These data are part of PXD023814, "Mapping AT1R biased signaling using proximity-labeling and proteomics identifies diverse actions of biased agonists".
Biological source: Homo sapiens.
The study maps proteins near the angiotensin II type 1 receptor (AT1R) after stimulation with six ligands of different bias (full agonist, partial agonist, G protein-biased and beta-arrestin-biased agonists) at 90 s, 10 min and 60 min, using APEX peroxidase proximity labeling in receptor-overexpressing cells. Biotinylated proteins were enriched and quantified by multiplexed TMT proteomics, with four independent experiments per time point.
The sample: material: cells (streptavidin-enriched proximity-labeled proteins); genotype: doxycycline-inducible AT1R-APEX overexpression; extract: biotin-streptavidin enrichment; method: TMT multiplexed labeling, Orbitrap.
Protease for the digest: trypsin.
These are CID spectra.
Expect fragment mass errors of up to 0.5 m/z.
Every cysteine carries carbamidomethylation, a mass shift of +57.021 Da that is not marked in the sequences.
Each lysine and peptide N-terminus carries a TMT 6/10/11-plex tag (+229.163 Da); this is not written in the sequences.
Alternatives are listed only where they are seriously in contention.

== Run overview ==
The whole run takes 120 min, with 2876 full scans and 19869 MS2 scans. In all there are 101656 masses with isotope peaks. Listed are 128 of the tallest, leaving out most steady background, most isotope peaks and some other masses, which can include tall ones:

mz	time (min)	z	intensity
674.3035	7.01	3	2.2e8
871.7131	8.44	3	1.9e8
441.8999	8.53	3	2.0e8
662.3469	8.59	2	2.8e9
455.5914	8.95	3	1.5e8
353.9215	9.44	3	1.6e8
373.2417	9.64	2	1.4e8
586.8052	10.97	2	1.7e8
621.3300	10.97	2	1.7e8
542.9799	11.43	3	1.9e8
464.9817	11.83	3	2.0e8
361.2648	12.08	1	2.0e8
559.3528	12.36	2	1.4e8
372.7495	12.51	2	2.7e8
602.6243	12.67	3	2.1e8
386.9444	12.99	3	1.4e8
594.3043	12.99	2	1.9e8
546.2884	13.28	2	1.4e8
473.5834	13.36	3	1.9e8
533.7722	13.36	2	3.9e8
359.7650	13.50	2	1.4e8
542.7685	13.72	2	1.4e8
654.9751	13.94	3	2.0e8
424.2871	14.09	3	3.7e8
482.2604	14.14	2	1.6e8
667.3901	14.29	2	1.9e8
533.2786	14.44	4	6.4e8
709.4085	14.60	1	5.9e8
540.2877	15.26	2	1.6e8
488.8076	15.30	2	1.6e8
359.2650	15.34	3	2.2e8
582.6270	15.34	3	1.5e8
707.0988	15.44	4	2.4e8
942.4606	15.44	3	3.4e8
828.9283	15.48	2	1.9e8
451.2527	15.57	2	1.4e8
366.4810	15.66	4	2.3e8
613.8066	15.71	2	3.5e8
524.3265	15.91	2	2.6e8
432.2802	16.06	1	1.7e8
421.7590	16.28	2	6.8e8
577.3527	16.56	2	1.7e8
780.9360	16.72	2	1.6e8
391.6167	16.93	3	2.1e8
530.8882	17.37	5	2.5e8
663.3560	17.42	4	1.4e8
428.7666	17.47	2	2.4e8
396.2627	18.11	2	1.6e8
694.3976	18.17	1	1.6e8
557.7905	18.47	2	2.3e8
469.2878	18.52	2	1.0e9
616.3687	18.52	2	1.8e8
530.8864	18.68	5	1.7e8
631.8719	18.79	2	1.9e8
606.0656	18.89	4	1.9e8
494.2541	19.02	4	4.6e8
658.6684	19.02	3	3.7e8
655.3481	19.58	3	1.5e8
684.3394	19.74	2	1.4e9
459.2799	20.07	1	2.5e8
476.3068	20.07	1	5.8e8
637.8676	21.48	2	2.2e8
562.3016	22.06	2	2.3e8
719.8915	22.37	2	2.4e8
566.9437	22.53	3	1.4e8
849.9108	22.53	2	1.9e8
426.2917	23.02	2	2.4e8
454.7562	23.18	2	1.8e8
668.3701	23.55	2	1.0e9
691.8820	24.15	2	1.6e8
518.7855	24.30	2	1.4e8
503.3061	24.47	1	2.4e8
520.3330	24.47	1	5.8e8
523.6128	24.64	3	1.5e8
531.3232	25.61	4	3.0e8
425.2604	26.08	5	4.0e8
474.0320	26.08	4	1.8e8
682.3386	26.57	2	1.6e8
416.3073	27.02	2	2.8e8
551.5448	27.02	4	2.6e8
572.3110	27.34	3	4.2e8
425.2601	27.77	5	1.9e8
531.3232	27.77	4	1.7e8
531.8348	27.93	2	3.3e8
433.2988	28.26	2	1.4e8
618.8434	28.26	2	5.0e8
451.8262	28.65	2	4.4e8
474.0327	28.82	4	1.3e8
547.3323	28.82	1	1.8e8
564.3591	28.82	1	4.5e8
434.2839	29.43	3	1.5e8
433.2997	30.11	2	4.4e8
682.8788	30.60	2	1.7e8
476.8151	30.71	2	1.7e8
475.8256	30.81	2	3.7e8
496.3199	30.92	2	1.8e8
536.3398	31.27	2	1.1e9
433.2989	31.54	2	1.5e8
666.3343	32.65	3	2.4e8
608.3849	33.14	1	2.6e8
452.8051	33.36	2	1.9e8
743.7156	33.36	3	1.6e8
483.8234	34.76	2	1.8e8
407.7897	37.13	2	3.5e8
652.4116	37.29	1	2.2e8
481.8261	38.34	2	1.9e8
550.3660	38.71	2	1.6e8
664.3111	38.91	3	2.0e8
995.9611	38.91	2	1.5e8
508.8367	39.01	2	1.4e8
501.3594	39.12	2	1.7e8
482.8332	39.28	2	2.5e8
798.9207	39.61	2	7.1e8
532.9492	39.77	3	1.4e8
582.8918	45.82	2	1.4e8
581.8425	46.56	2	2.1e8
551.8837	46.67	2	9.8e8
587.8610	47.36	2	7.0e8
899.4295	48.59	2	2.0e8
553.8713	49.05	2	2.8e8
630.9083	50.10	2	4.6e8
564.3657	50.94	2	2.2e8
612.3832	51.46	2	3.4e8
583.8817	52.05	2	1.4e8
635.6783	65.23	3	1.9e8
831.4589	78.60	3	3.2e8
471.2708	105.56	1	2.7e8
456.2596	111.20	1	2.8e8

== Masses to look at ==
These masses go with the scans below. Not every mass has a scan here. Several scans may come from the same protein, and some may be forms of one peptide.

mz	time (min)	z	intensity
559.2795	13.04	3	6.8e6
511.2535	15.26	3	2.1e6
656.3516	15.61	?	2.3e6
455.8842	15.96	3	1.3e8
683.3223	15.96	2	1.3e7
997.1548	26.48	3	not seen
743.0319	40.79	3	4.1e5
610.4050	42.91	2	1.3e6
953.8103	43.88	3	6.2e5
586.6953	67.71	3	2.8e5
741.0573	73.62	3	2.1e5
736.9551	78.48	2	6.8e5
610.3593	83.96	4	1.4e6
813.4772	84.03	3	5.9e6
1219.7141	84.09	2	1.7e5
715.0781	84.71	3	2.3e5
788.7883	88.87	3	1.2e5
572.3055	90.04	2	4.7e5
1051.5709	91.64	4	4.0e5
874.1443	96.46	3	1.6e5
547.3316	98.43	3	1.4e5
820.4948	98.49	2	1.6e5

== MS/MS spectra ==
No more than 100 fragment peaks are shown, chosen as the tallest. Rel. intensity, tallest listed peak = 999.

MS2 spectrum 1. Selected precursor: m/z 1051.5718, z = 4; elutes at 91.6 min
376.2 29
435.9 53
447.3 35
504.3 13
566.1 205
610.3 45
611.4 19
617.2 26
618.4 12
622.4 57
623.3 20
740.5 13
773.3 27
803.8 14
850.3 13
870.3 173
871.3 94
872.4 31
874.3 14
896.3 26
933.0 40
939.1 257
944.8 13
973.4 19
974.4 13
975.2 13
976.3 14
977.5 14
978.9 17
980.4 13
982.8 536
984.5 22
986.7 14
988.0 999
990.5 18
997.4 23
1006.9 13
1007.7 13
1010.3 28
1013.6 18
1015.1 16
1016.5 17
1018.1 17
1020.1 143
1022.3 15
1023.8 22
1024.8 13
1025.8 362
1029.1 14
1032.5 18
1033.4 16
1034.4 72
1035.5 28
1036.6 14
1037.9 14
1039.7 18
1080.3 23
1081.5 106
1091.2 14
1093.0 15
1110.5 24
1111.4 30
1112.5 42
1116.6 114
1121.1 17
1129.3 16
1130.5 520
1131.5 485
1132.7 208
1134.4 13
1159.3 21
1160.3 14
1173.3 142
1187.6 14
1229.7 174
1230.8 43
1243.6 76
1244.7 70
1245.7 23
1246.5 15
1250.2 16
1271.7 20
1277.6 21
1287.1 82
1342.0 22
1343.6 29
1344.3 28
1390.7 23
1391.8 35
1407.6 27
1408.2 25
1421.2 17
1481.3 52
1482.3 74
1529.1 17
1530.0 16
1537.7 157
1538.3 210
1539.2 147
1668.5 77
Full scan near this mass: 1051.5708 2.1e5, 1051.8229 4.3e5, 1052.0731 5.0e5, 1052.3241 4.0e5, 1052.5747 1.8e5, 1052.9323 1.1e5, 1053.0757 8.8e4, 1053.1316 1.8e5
Best match: YPSYGLNYYQQKPVALINNQFLPYPYYAK
Confidence in the match: secure, 99%
From: Kappa-casein (CSN3, P02668, Bos taurus), a common contaminant
Ion assignments: 376.2 -> y1, 435.9 -> y5^2, 447.3 -> y2, 566.1 -> y7^2, 610.3 -> y3, 611.4 -> y3 isotope, 622.4 -> y8^2, 773.3 -> y4, 870.3 -> y5, 871.3 -> y5 isotope, 982.8 -> b12^2, 1112.5 -> y7-H2O, 1130.5 -> y7, 1229.7 -> b17^2, 1243.6 -> y8, 1244.7 -> y8 isotope, 1390.7 -> y9, 1537.7 -> b22^2

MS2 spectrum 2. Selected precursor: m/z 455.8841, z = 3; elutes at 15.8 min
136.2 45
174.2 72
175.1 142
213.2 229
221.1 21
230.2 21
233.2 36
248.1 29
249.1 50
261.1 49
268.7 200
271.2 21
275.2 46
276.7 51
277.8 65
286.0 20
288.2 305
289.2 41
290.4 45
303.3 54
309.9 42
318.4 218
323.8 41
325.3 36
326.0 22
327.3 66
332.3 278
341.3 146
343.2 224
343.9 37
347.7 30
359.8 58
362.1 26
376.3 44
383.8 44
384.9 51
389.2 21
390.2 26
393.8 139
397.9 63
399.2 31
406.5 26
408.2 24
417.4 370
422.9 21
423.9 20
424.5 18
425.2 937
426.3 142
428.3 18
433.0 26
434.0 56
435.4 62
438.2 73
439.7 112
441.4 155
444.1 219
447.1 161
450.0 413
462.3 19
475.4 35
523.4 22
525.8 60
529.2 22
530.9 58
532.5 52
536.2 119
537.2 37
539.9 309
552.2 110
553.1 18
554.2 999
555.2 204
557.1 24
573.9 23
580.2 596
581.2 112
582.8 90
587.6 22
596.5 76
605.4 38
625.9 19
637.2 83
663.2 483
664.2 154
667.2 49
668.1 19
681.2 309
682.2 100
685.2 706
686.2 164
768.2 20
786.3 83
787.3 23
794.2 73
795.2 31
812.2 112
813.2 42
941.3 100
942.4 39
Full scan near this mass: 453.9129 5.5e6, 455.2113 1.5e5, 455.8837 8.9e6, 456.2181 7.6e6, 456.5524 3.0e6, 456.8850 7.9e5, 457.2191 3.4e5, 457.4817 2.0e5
Best match: GEYTMEYSR at M+1
Confidence in the match: secure, 99%
From: Elongation factor G, mitochondrial (GFM1, Q96RP9)
Ion assignments: 136.2 -> immonium Y, 175.1 -> y1, 213.2 -> y3^2, 268.7 -> y4-H2O^2, 277.8 -> y4^2, 343.2 -> y5^2, 393.8 -> y6^2, 425.2 -> y3, 426.3 -> y3 isotope, 475.4 -> y7^2, 536.2 -> y4-H2O, 537.2 -> y4-H2O isotope, 539.9 -> y8^2, 552.2 -> b7^2, 554.2 -> y4, 555.2 -> y4 isotope, 685.2 -> y5, 686.2 -> y5 isotope, 786.3 -> y6, 787.3 -> y6 isotope

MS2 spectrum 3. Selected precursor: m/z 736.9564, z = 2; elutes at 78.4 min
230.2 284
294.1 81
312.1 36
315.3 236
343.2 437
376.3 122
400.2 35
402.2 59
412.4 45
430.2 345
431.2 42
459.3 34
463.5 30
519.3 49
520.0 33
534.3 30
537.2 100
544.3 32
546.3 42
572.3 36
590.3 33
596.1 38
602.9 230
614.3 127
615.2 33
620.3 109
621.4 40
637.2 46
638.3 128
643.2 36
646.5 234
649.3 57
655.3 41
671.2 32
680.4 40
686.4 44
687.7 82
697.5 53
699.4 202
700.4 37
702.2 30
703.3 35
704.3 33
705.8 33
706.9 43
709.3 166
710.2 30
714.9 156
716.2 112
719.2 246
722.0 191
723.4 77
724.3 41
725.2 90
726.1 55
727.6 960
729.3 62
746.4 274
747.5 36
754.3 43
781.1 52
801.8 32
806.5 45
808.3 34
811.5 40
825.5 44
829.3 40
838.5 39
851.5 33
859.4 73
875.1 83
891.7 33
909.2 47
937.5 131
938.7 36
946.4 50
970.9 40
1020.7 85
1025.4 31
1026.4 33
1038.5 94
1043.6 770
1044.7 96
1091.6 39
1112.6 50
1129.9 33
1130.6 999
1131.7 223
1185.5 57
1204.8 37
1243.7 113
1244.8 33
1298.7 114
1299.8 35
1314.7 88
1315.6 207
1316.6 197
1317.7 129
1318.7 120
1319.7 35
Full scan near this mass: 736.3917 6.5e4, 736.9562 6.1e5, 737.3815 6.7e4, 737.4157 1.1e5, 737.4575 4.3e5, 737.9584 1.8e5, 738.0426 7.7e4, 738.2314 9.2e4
Best match: ISPSIPITFLR
Confidence in the match: secure, 99%
From: Importin subunit alpha-4 (KPNA3, O00505) (or a close relative)
Ion assignments: 315.3 -> a1, 343.2 -> b1, 402.2 -> a2, 430.2 -> b2, 431.2 -> b2 isotope, 519.3 -> y4-NH3, 614.3 -> b4, 615.2 -> b4 isotope, 649.3 -> y5, 699.4 -> a5, 727.6 -> prec-H2O^2, 729.3 -> y6-NH3, 746.4 -> y6, 747.5 -> y6 isotope, 806.5 -> b6-H2O, 937.5 -> b7, 938.7 -> b7 isotope, 1038.5 -> b8, 1043.6 -> y9, 1044.7 -> y9 isotope, 1112.6 -> y10-H2O, 1130.6 -> y10, 1131.7 -> y10 isotope, 1298.7 -> b10, 1299.8 -> b10 isotope

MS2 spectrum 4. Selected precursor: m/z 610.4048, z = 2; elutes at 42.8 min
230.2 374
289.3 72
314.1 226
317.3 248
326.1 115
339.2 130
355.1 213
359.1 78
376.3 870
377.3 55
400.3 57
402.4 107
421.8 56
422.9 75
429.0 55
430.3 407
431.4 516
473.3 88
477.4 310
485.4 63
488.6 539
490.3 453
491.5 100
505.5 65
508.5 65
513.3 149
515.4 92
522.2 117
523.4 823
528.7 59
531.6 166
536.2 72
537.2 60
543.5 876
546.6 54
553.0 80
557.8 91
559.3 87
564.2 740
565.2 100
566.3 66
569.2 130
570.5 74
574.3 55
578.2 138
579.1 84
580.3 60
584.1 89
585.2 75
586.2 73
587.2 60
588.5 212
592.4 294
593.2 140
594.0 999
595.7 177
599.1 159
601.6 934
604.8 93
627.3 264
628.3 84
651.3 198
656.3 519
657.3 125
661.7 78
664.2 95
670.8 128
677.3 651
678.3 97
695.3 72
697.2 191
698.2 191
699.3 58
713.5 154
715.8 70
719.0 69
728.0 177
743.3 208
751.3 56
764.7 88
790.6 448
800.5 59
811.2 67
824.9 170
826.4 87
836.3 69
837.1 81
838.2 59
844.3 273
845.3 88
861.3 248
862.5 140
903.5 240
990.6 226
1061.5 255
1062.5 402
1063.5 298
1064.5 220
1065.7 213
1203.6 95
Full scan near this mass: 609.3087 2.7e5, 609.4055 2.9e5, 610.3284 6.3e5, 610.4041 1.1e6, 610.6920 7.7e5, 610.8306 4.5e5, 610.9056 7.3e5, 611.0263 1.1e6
Best match: SLLLSTK
Confidence in the match: probable, 95%
From: Ras GTPase-activating-like protein IQGAP3 (IQGAP3, Q86VI3) (or a close relative)
Ion assignments: 289.3 -> a1, 317.3 -> b1, 339.2 -> y4^2, 359.1 -> y1-NH3, 376.3 -> y1, 377.3 -> y1 isotope, 402.4 -> a2, 430.3 -> b2, 477.4 -> y2, 515.4 -> a3, 543.5 -> b3, 564.2 -> y3, 565.2 -> y3 isotope, 601.6 -> prec-H2O^2, 656.3 -> b4, 657.3 -> b4 isotope, 677.3 -> y4, 678.3 -> y4 isotope, 743.3 -> b5, 790.6 -> y5, 903.5 -> y6

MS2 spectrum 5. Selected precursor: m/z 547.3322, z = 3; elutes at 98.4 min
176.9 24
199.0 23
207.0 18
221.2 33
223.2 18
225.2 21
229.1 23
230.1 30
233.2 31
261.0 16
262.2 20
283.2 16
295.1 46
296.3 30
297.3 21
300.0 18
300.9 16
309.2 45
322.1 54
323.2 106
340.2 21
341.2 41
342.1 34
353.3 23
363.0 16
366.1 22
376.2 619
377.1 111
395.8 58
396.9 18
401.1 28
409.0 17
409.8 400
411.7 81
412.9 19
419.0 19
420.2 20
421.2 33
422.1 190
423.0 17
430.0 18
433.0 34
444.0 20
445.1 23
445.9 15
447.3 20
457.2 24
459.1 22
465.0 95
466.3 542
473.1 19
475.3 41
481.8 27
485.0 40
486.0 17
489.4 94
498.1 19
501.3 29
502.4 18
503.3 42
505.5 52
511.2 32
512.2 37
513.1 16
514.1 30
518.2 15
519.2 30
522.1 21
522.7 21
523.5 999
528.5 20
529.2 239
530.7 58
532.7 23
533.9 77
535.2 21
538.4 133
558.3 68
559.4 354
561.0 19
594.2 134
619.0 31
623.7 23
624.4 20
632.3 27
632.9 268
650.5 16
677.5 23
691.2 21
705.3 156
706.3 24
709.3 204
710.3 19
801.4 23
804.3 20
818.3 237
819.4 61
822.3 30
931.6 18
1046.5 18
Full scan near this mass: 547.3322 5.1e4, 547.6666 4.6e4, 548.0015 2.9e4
Best match: SLQFIIDAFK
Confidence in the match: secure, 99%
From: Pumilio homolog 1 (PUM1, Q14671) (or a close relative)
Ion assignments: 376.2 -> y1, 377.1 -> y1 isotope, 409.8 -> b5^2, 411.7 -> y5^2, 466.3 -> b6^2, 523.5 -> b7^2 or y2, 558.3 -> b3, 559.4 -> b8^2, 594.2 -> y3, 632.9 -> b9^2, 705.3 -> b4, 706.3 -> b4 isotope, 709.3 -> y4, 710.3 -> y4 isotope, 818.3 -> b5, 819.4 -> b5 isotope, 822.3 -> y5, 1046.5 -> b7

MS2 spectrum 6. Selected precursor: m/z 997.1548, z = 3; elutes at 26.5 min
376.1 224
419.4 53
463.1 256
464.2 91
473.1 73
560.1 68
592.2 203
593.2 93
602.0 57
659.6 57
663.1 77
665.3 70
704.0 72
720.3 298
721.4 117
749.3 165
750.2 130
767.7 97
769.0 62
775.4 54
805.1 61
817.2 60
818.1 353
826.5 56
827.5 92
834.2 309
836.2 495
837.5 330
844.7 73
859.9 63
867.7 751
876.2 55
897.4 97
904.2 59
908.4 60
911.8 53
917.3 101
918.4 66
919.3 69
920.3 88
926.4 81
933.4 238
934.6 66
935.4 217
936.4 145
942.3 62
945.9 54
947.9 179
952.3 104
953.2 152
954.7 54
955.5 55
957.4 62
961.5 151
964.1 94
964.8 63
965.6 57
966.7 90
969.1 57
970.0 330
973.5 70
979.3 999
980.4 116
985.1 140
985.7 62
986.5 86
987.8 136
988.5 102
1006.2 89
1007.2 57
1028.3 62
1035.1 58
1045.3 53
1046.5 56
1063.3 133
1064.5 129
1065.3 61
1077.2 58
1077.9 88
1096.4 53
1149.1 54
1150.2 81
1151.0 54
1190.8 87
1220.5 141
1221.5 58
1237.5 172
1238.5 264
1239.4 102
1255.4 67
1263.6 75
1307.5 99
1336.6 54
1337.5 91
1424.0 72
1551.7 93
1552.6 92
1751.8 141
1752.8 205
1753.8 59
Best match: ENEFSPTNSTSQTVSSGATNGAESK at M+1
Confidence in the match: probable, 95%
From: Adenomatous polyposis coli protein (APC, P25054)
Ion assignments: 376.1 -> y1, 463.1 -> y2, 464.2 -> y2 isotope, 473.1 -> b2, 592.2 -> y3, 593.2 -> y3 isotope, 720.3 -> y5, 721.4 -> y5 isotope, 749.3 -> b4, 818.1 -> b13-H2O^2 or y15-H2O^2, 834.2 -> y6, 836.2 -> b5, 876.2 -> b14^2, 917.3 -> y7-H2O, 920.3 -> b15^2, 933.4 -> b6, 934.6 -> b6 isotope, 935.4 -> y7, 936.4 -> y7 isotope, 988.5 -> y8-H2O, 1046.5 -> y9-NH3, 1063.3 -> y9, 1077.9 -> b19^2, 1220.5 -> y11-NH3, 1221.5 -> y11-NH3 isotope, 1237.5 -> y11, 1263.6 -> b23^2, 1551.7 -> b12, 1552.6 -> b12 isotope, 1751.8 -> b14

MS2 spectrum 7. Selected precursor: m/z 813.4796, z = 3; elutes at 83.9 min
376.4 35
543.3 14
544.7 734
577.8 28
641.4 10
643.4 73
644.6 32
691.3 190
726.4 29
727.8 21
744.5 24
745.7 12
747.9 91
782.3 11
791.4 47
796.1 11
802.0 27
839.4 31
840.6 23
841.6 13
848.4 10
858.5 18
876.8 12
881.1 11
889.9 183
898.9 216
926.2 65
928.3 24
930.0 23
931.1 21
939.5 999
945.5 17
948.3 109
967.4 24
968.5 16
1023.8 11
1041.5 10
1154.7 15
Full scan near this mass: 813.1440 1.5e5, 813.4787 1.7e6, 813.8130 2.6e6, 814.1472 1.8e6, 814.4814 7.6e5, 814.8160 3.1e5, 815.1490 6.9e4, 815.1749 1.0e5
Best match: SPAQILQWQVLSNTVPAK
Confidence in the match: secure, 99%
From: Kappa-casein (CSN3, P02668, Bos taurus), a common contaminant
Ion assignments: 376.4 -> y1, 691.3 -> b10^2, 726.4 -> b5, 744.5 -> y5, 745.7 -> y5 isotope, 747.9 -> b11^2, 858.5 -> y6, 889.9 -> b14-H2O^2 or b14-NH3^2, 898.9 -> b14^2, 939.5 -> b15-H2O^2 or a7, 948.3 -> b15^2, 967.4 -> b7, 968.5 -> b7 isotope

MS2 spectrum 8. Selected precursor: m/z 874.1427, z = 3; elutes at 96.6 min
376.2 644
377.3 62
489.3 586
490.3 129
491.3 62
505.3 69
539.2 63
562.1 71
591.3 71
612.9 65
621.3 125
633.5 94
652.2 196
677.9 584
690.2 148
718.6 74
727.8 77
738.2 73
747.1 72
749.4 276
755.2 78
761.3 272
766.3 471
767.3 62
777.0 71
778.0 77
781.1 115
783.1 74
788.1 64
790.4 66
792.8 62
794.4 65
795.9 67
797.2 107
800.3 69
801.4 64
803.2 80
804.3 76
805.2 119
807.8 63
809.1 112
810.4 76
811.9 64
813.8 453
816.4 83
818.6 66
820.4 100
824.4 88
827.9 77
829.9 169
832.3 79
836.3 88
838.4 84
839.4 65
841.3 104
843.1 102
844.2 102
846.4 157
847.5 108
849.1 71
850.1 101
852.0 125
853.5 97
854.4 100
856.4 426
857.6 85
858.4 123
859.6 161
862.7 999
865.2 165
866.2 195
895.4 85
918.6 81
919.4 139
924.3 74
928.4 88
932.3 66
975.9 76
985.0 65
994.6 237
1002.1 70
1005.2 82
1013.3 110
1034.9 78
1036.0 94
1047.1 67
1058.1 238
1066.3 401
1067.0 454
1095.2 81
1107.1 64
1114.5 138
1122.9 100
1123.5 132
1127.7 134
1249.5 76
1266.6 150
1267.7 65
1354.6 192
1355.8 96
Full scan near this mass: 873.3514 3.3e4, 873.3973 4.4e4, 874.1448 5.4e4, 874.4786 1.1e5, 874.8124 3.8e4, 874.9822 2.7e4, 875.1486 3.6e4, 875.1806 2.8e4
Best match: LFTFQFNNLGNTDINYIK
Confidence in the match: secure, 99%
From: Ubiquitin carboxyl-terminal hydrolase 15 (USP15, Q9Y4E8)
Ion assignments: 376.2 -> y1, 377.3 -> y1 isotope, 489.3 -> y2, 591.3 -> b3, 652.2 -> y3, 677.9 -> b9^2, 690.2 -> y10^2, 749.4 -> y4-NH3, 766.3 -> y4, 767.3 -> y4 isotope, 813.8 -> b12^2, 838.4 -> a5, 862.7 -> b13-H2O^2, 985.0 -> b15^2, 994.6 -> y6, 1013.3 -> b6, 1067.0 -> b16^2, 1122.9 -> b17^2, 1266.6 -> y9, 1267.7 -> y9 isotope, 1354.6 -> b9, 1355.8 -> b9 isotope

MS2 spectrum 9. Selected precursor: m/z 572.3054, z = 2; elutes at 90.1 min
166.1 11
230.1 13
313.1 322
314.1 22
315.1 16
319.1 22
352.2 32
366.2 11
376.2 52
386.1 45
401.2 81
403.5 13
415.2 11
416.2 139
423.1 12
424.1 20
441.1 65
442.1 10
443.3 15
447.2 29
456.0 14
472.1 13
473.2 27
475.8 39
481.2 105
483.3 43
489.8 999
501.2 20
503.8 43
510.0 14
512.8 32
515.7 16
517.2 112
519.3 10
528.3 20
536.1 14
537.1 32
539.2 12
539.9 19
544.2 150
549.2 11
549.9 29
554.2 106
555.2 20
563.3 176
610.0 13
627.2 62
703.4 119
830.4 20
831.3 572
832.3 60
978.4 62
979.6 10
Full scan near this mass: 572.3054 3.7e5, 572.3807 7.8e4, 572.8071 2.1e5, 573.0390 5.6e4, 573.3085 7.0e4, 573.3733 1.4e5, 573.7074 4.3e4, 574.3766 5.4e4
Best match: SSIWQFF
Confidence in the match: probable, 95%
From: C-Jun-amino-terminal kinase-interacting protein 4 (SPAG9, O60271)
Ion assignments: 313.1 -> y2, 376.2 -> a2, 386.1 -> b2-H2O, 424.1 -> y3-NH3, 441.1 -> y3, 442.1 -> y3 isotope, 517.2 -> b3, 563.3 -> prec-H2O^2, 627.2 -> y4, 703.4 -> b4, 831.3 -> b5, 832.3 -> b5 isotope, 978.4 -> b6, 979.6 -> b6 isotope

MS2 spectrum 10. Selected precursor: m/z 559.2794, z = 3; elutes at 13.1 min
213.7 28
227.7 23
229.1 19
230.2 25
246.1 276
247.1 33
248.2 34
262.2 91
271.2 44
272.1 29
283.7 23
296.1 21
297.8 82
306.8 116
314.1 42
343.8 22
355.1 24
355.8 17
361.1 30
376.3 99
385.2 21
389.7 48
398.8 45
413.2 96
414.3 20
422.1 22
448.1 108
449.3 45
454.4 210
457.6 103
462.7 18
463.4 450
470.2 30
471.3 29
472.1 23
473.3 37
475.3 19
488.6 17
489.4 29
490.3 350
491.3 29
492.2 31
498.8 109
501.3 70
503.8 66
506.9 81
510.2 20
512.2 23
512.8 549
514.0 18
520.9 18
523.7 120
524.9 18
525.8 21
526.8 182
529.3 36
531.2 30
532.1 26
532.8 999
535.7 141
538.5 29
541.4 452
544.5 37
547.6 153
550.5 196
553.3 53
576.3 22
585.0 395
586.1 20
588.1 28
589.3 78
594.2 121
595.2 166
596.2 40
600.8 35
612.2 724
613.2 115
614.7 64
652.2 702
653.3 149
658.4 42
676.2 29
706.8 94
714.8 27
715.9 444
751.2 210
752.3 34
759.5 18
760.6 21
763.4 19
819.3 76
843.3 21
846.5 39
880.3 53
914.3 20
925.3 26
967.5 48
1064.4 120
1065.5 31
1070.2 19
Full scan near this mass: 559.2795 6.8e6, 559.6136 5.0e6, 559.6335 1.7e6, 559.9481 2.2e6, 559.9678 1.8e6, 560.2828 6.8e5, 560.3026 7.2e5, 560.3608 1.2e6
Best match: SHSAPSEVGFSDAR
Confidence in the match: secure, 99%
From: Leucine zipper protein 1 (LUZP1, Q86V48)
Ion assignments: 246.1 -> y2, 306.8 -> b4^2, 361.1 -> y3, 376.3 -> y7^2, 448.1 -> y4, 449.3 -> y4 isotope, 454.4 -> b2 or b7-H2O^2, 463.4 -> b7^2, 512.8 -> b8^2, 523.7 -> y10-H2O^2, 532.8 -> y10^2, 541.4 -> b9^2, 594.2 -> b4-H2O, 595.2 -> y5, 596.2 -> y5 isotope, 612.2 -> b4 or y12^2, 652.2 -> y6, 653.3 -> y6 isotope, 706.8 -> b12-H2O^2, 715.9 -> b12^2, 751.2 -> y7 or b13^2, 880.3 -> y8, 925.3 -> b7, 1064.4 -> y10, 1065.5 -> y10 isotope

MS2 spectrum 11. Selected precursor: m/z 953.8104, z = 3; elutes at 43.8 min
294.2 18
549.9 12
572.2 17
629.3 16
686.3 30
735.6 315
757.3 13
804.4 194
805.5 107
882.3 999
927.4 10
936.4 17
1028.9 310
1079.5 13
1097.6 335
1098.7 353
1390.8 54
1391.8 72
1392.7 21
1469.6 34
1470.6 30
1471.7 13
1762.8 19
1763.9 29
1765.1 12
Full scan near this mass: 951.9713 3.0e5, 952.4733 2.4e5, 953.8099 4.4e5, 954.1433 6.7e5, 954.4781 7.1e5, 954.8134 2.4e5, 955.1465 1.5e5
Best match: GPPPPEPPVPPVPGGGGEEEAGGPGGADR
Confidence in the match: probable, 90%
From: Adhesion G protein-coupled receptor L1 (ADGRL1, O94910)
Ion assignments: 572.2 -> y6, 629.3 -> y7, 686.3 -> y8, 735.6 -> y17^2, 757.3 -> y9, 804.4 -> b6, 805.5 -> b6 isotope, 882.3 -> y20^2, 1028.9 -> y23^2, 1097.6 -> b9, 1390.8 -> b12, 1469.6 -> y17, 1470.6 -> y17 isotope, 1762.8 -> y20

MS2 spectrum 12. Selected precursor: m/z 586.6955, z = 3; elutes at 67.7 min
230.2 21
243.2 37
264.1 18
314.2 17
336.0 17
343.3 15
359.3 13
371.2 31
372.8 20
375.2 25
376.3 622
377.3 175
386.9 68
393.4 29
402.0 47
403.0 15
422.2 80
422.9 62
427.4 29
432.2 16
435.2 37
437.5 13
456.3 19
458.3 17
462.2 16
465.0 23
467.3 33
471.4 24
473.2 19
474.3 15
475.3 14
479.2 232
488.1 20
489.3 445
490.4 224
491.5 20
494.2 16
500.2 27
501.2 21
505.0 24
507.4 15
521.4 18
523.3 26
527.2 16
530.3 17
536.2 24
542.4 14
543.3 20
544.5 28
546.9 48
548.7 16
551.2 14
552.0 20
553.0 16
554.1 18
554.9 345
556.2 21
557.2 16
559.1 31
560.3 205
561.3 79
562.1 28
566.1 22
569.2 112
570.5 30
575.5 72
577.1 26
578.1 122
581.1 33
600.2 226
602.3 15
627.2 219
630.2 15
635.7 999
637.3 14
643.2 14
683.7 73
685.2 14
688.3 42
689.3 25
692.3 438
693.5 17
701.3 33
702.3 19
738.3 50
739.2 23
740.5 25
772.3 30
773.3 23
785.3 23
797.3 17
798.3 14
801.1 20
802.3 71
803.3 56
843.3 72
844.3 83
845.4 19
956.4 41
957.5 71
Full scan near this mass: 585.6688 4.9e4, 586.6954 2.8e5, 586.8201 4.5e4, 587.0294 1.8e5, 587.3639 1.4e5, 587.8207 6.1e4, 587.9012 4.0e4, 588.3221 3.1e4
Best match: MALGVAAINQAIK
Confidence in the match: secure, 99%
From: Ras GTPase-activating-like protein IQGAP3 (IQGAP3, Q86VI3)
Ion assignments: 376.3 -> y1, 377.3 -> y1 isotope, 422.2 -> b7^2, 479.2 -> b8^2, 489.3 -> y2, 560.3 -> y3, 561.3 -> y3 isotope, 600.2 -> b10^2, 635.7 -> b11^2, 688.3 -> y4, 692.3 -> b12^2, 701.3 -> b5, 702.3 -> b5 isotope, 772.3 -> b6, 802.3 -> y5, 843.3 -> b7, 956.4 -> b8

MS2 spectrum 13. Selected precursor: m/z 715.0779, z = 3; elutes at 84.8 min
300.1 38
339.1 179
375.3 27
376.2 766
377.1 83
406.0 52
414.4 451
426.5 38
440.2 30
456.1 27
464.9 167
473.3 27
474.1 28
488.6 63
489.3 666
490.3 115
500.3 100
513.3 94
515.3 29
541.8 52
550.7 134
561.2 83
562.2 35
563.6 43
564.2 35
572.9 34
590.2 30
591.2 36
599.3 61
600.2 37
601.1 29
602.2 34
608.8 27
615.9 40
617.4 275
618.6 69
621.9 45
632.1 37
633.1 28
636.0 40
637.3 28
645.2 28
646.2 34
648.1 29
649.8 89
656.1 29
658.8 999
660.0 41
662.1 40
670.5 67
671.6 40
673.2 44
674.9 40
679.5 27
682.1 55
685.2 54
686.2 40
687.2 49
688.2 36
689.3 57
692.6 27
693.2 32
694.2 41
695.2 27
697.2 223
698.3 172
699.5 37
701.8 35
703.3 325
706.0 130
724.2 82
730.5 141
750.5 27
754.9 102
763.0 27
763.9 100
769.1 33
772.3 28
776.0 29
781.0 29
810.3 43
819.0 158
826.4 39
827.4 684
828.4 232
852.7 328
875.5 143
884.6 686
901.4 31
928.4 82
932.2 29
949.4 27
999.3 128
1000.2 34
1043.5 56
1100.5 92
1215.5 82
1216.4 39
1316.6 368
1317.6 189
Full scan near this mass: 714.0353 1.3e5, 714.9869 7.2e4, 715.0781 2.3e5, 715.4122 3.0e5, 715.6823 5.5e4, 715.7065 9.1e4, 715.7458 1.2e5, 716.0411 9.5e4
Best match: FIAYQFTDTPLQIK
Confidence in the match: secure, 99%
From: Transcription elongation factor SPT5 (SUPT5H, O00267)
Ion assignments: 376.2 -> y1, 414.4 -> y5^2, 464.9 -> y6^2, 489.3 -> y2, 500.3 -> b6^2, 513.3 -> y7-H2O^2, 550.7 -> b7^2, 561.2 -> b3, 562.2 -> b3 isotope, 572.9 -> y8^2, 617.4 -> y3, 649.8 -> b9-H2O^2, 658.8 -> b9^2, 730.5 -> y4, 754.9 -> b11-H2O^2, 763.9 -> b11^2, 819.0 -> b12-H2O^2 or y12-NH3^2, 827.4 -> y5 or y12^2, 884.6 -> b13^2, 928.4 -> y6, 1043.5 -> y7, 1100.5 -> b7, 1215.5 -> b8, 1216.4 -> b8 isotope, 1316.6 -> b9, 1317.6 -> b9 isotope

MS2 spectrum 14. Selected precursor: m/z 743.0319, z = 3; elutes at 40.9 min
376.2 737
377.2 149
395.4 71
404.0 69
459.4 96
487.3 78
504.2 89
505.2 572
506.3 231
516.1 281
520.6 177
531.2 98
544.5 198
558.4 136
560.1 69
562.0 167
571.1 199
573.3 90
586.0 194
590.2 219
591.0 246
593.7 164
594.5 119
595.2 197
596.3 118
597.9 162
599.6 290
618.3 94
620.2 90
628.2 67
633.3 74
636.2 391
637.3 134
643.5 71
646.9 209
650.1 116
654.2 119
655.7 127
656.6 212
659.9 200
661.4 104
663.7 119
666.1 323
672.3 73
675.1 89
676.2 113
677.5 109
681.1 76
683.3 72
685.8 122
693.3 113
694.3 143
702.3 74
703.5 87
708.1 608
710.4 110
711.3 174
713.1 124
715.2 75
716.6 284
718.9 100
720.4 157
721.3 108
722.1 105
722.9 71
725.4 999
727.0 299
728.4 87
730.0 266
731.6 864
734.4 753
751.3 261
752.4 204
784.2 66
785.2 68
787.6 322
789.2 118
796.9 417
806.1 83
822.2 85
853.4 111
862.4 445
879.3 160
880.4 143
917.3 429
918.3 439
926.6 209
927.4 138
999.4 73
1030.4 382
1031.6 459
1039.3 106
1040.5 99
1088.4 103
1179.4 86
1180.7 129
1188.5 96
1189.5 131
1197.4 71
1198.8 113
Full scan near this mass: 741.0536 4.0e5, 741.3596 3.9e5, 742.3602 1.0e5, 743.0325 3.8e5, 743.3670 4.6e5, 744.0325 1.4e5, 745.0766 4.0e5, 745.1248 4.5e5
Best match: VAMEEQLGTCQDMEK
Confidence in the match: secure, 99%
From: Adenomatous polyposis coli protein (APC, P25054)
Ion assignments: 376.2 -> y1, 377.2 -> y1 isotope, 487.3 -> y2-H2O, 505.2 -> y2, 506.3 -> y2 isotope, 531.2 -> b3, 636.2 -> y3, 637.3 -> y3 isotope, 655.7 -> y9^2, 751.3 -> y4, 784.2 -> y11^2, 862.4 -> b13^2, 879.3 -> y5, 917.3 -> b6 or b14-H2O^2, 1030.4 -> b7, 1039.3 -> y6, 1188.5 -> b9, 1197.4 -> y8

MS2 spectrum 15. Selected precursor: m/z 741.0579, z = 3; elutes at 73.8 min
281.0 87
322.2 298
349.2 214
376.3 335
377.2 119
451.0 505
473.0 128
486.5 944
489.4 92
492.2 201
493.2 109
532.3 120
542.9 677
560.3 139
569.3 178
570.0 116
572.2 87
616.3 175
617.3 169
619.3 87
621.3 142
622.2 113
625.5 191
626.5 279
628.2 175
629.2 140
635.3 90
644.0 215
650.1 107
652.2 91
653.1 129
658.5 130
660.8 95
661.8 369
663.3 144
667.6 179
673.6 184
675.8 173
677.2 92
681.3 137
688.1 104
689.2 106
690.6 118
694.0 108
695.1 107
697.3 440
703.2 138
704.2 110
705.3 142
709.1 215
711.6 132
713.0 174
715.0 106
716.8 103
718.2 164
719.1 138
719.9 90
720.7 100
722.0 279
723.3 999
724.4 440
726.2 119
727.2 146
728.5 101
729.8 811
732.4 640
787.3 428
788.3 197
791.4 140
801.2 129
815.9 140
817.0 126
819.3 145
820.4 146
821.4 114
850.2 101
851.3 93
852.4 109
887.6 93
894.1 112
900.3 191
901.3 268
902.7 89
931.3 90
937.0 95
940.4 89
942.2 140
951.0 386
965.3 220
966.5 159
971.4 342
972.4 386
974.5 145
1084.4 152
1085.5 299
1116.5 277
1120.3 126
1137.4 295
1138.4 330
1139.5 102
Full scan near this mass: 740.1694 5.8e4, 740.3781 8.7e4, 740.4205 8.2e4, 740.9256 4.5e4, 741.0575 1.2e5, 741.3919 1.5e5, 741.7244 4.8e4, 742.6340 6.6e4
Best match: LSEEVLALNGDQ(deam)TEGIFR
Confidence in the match: uncertain, 60%
Close rivals: LSEEVLALN(deam)GDQTEGIFR, outside chance, 35%
These differ only in where the modification sits.
From: Rho GTPase-activating protein 39 (ARHGAP39, Q9C0H5)
Ion assignments for the first candidate: 322.2 -> y2, 492.2 -> y4, 569.3 -> y10^2, 621.3 -> y5, 628.2 -> b10^2, 705.3 -> y6-NH3, 787.3 -> b5, 788.3 -> b5 isotope, 851.3 -> y7, 951.0 -> b16^2, 971.4 -> b7, 1137.4 -> y10

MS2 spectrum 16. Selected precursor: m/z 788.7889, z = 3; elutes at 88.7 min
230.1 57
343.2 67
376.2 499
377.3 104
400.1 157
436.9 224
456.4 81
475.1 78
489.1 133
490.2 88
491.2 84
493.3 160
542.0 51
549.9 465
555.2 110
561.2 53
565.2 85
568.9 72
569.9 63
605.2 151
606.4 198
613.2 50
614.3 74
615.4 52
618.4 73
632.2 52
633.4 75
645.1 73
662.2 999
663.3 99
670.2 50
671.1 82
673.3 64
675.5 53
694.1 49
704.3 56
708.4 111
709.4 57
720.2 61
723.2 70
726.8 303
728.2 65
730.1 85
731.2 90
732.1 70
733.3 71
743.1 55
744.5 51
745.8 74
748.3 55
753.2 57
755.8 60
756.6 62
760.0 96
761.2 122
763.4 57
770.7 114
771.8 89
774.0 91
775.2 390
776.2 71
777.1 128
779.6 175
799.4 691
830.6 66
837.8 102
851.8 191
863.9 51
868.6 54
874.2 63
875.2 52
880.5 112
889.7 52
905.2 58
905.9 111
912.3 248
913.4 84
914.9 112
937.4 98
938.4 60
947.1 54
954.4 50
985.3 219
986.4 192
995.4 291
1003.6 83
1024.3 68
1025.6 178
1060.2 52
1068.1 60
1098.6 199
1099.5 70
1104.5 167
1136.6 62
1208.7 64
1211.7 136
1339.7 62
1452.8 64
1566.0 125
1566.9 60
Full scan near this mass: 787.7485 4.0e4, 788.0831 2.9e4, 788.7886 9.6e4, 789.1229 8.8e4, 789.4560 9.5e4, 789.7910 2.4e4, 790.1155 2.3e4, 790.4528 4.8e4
Best match: QSGCLPLLIQLLHGNDK
Confidence in the match: secure, 99%
From: Adenomatous polyposis coli protein (APC, P25054)
Ion assignments: 376.2 -> y1, 377.3 -> y1 isotope, 400.1 -> y5^2, 436.9 -> b6^2, 493.3 -> b7^2, 549.9 -> b8^2, 605.2 -> y3, 606.4 -> b9^2, 662.2 -> y4 or b4, 726.8 -> b11^2, 775.2 -> b5, 776.2 -> b5 isotope, 799.4 -> y5, 851.8 -> y13^2 or b13^2, 880.5 -> b14^2, 912.3 -> y6, 913.4 -> y6 isotope, 937.4 -> b15^2, 985.3 -> b7, 1025.6 -> y7, 1098.6 -> b8, 1099.5 -> b8 isotope, 1211.7 -> b9, 1339.7 -> b10, 1452.8 -> b11, 1566.0 -> b12, 1566.9 -> b12 isotope

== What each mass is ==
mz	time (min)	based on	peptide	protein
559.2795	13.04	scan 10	SHSAPSEVGFSDAR	LUZP1
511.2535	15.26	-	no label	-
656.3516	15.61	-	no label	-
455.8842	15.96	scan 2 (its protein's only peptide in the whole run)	GEYTMEYSR at M+1	GFM1 (rests on one peptide)
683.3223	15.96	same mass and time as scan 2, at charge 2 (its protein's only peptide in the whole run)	GEYTMEYSR at M+1	GFM1 (rests on one peptide)
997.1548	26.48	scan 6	ENEFSPTNSTSQTVSSGATNGAESK at M+1	APC
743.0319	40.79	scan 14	VAMEEQLGTCQDMEK	APC
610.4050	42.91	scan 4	SLLLSTK	IQGAP3 (or a close relative)
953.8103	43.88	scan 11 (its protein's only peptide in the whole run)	GPPPPEPPVPPVPGGGGEEEAGGPGGADR	ADGRL1 (rests on one peptide)
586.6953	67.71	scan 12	MALGVAAINQAIK	IQGAP3
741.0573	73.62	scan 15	LSEEVLALNGDQ(deam)TEGIFR (site uncertain)	ARHGAP39
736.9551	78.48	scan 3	ISPSIPITFLR	KPNA3 (or a close relative)
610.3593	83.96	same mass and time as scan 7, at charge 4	SPAQILQWQVLSNTVPAK	CSN3 of Bos taurus, a contaminant
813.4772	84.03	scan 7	SPAQILQWQVLSNTVPAK	CSN3 of Bos taurus, a contaminant
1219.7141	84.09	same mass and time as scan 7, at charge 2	SPAQILQWQVLSNTVPAK	CSN3 of Bos taurus, a contaminant
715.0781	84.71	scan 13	FIAYQFTDTPLQIK	SUPT5H
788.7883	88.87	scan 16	QSGCLPLLIQLLHGNDK	APC
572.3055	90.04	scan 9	SSIWQFF	SPAG9
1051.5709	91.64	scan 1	YPSYGLNYYQQKPVALINNQFLPYPYYAK	CSN3 of Bos taurus, a contaminant
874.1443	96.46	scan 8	LFTFQFNNLGNTDINYIK	USP15
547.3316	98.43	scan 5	SLQFIIDAFK	PUM1 (or a close relative)
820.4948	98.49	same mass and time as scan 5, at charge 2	SLQFIIDAFK	PUM1 (or a close relative)

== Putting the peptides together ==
- Scans 1 and 7: 2 peptides of Kappa-casein (CSN3, P02668, Bos taurus), a common contaminant. These scans cover residues 56-84 and 90-107 of its 190 residues.
- Scans 4 and 12: 2 peptides of Ras GTPase-activating-like protein IQGAP3 (IQGAP3, Q86VI3). These scans cover residues 609-621 and 1364-1370 of its 1631 residues. 1 of the peptides could also come from a close relative.
- Scans 6, 14 and 16: 3 peptides of Adenomatous polyposis coli protein (APC, P25054). These scans cover residues 198-212, 349-365 and 2617-2641 of its 2843 residues.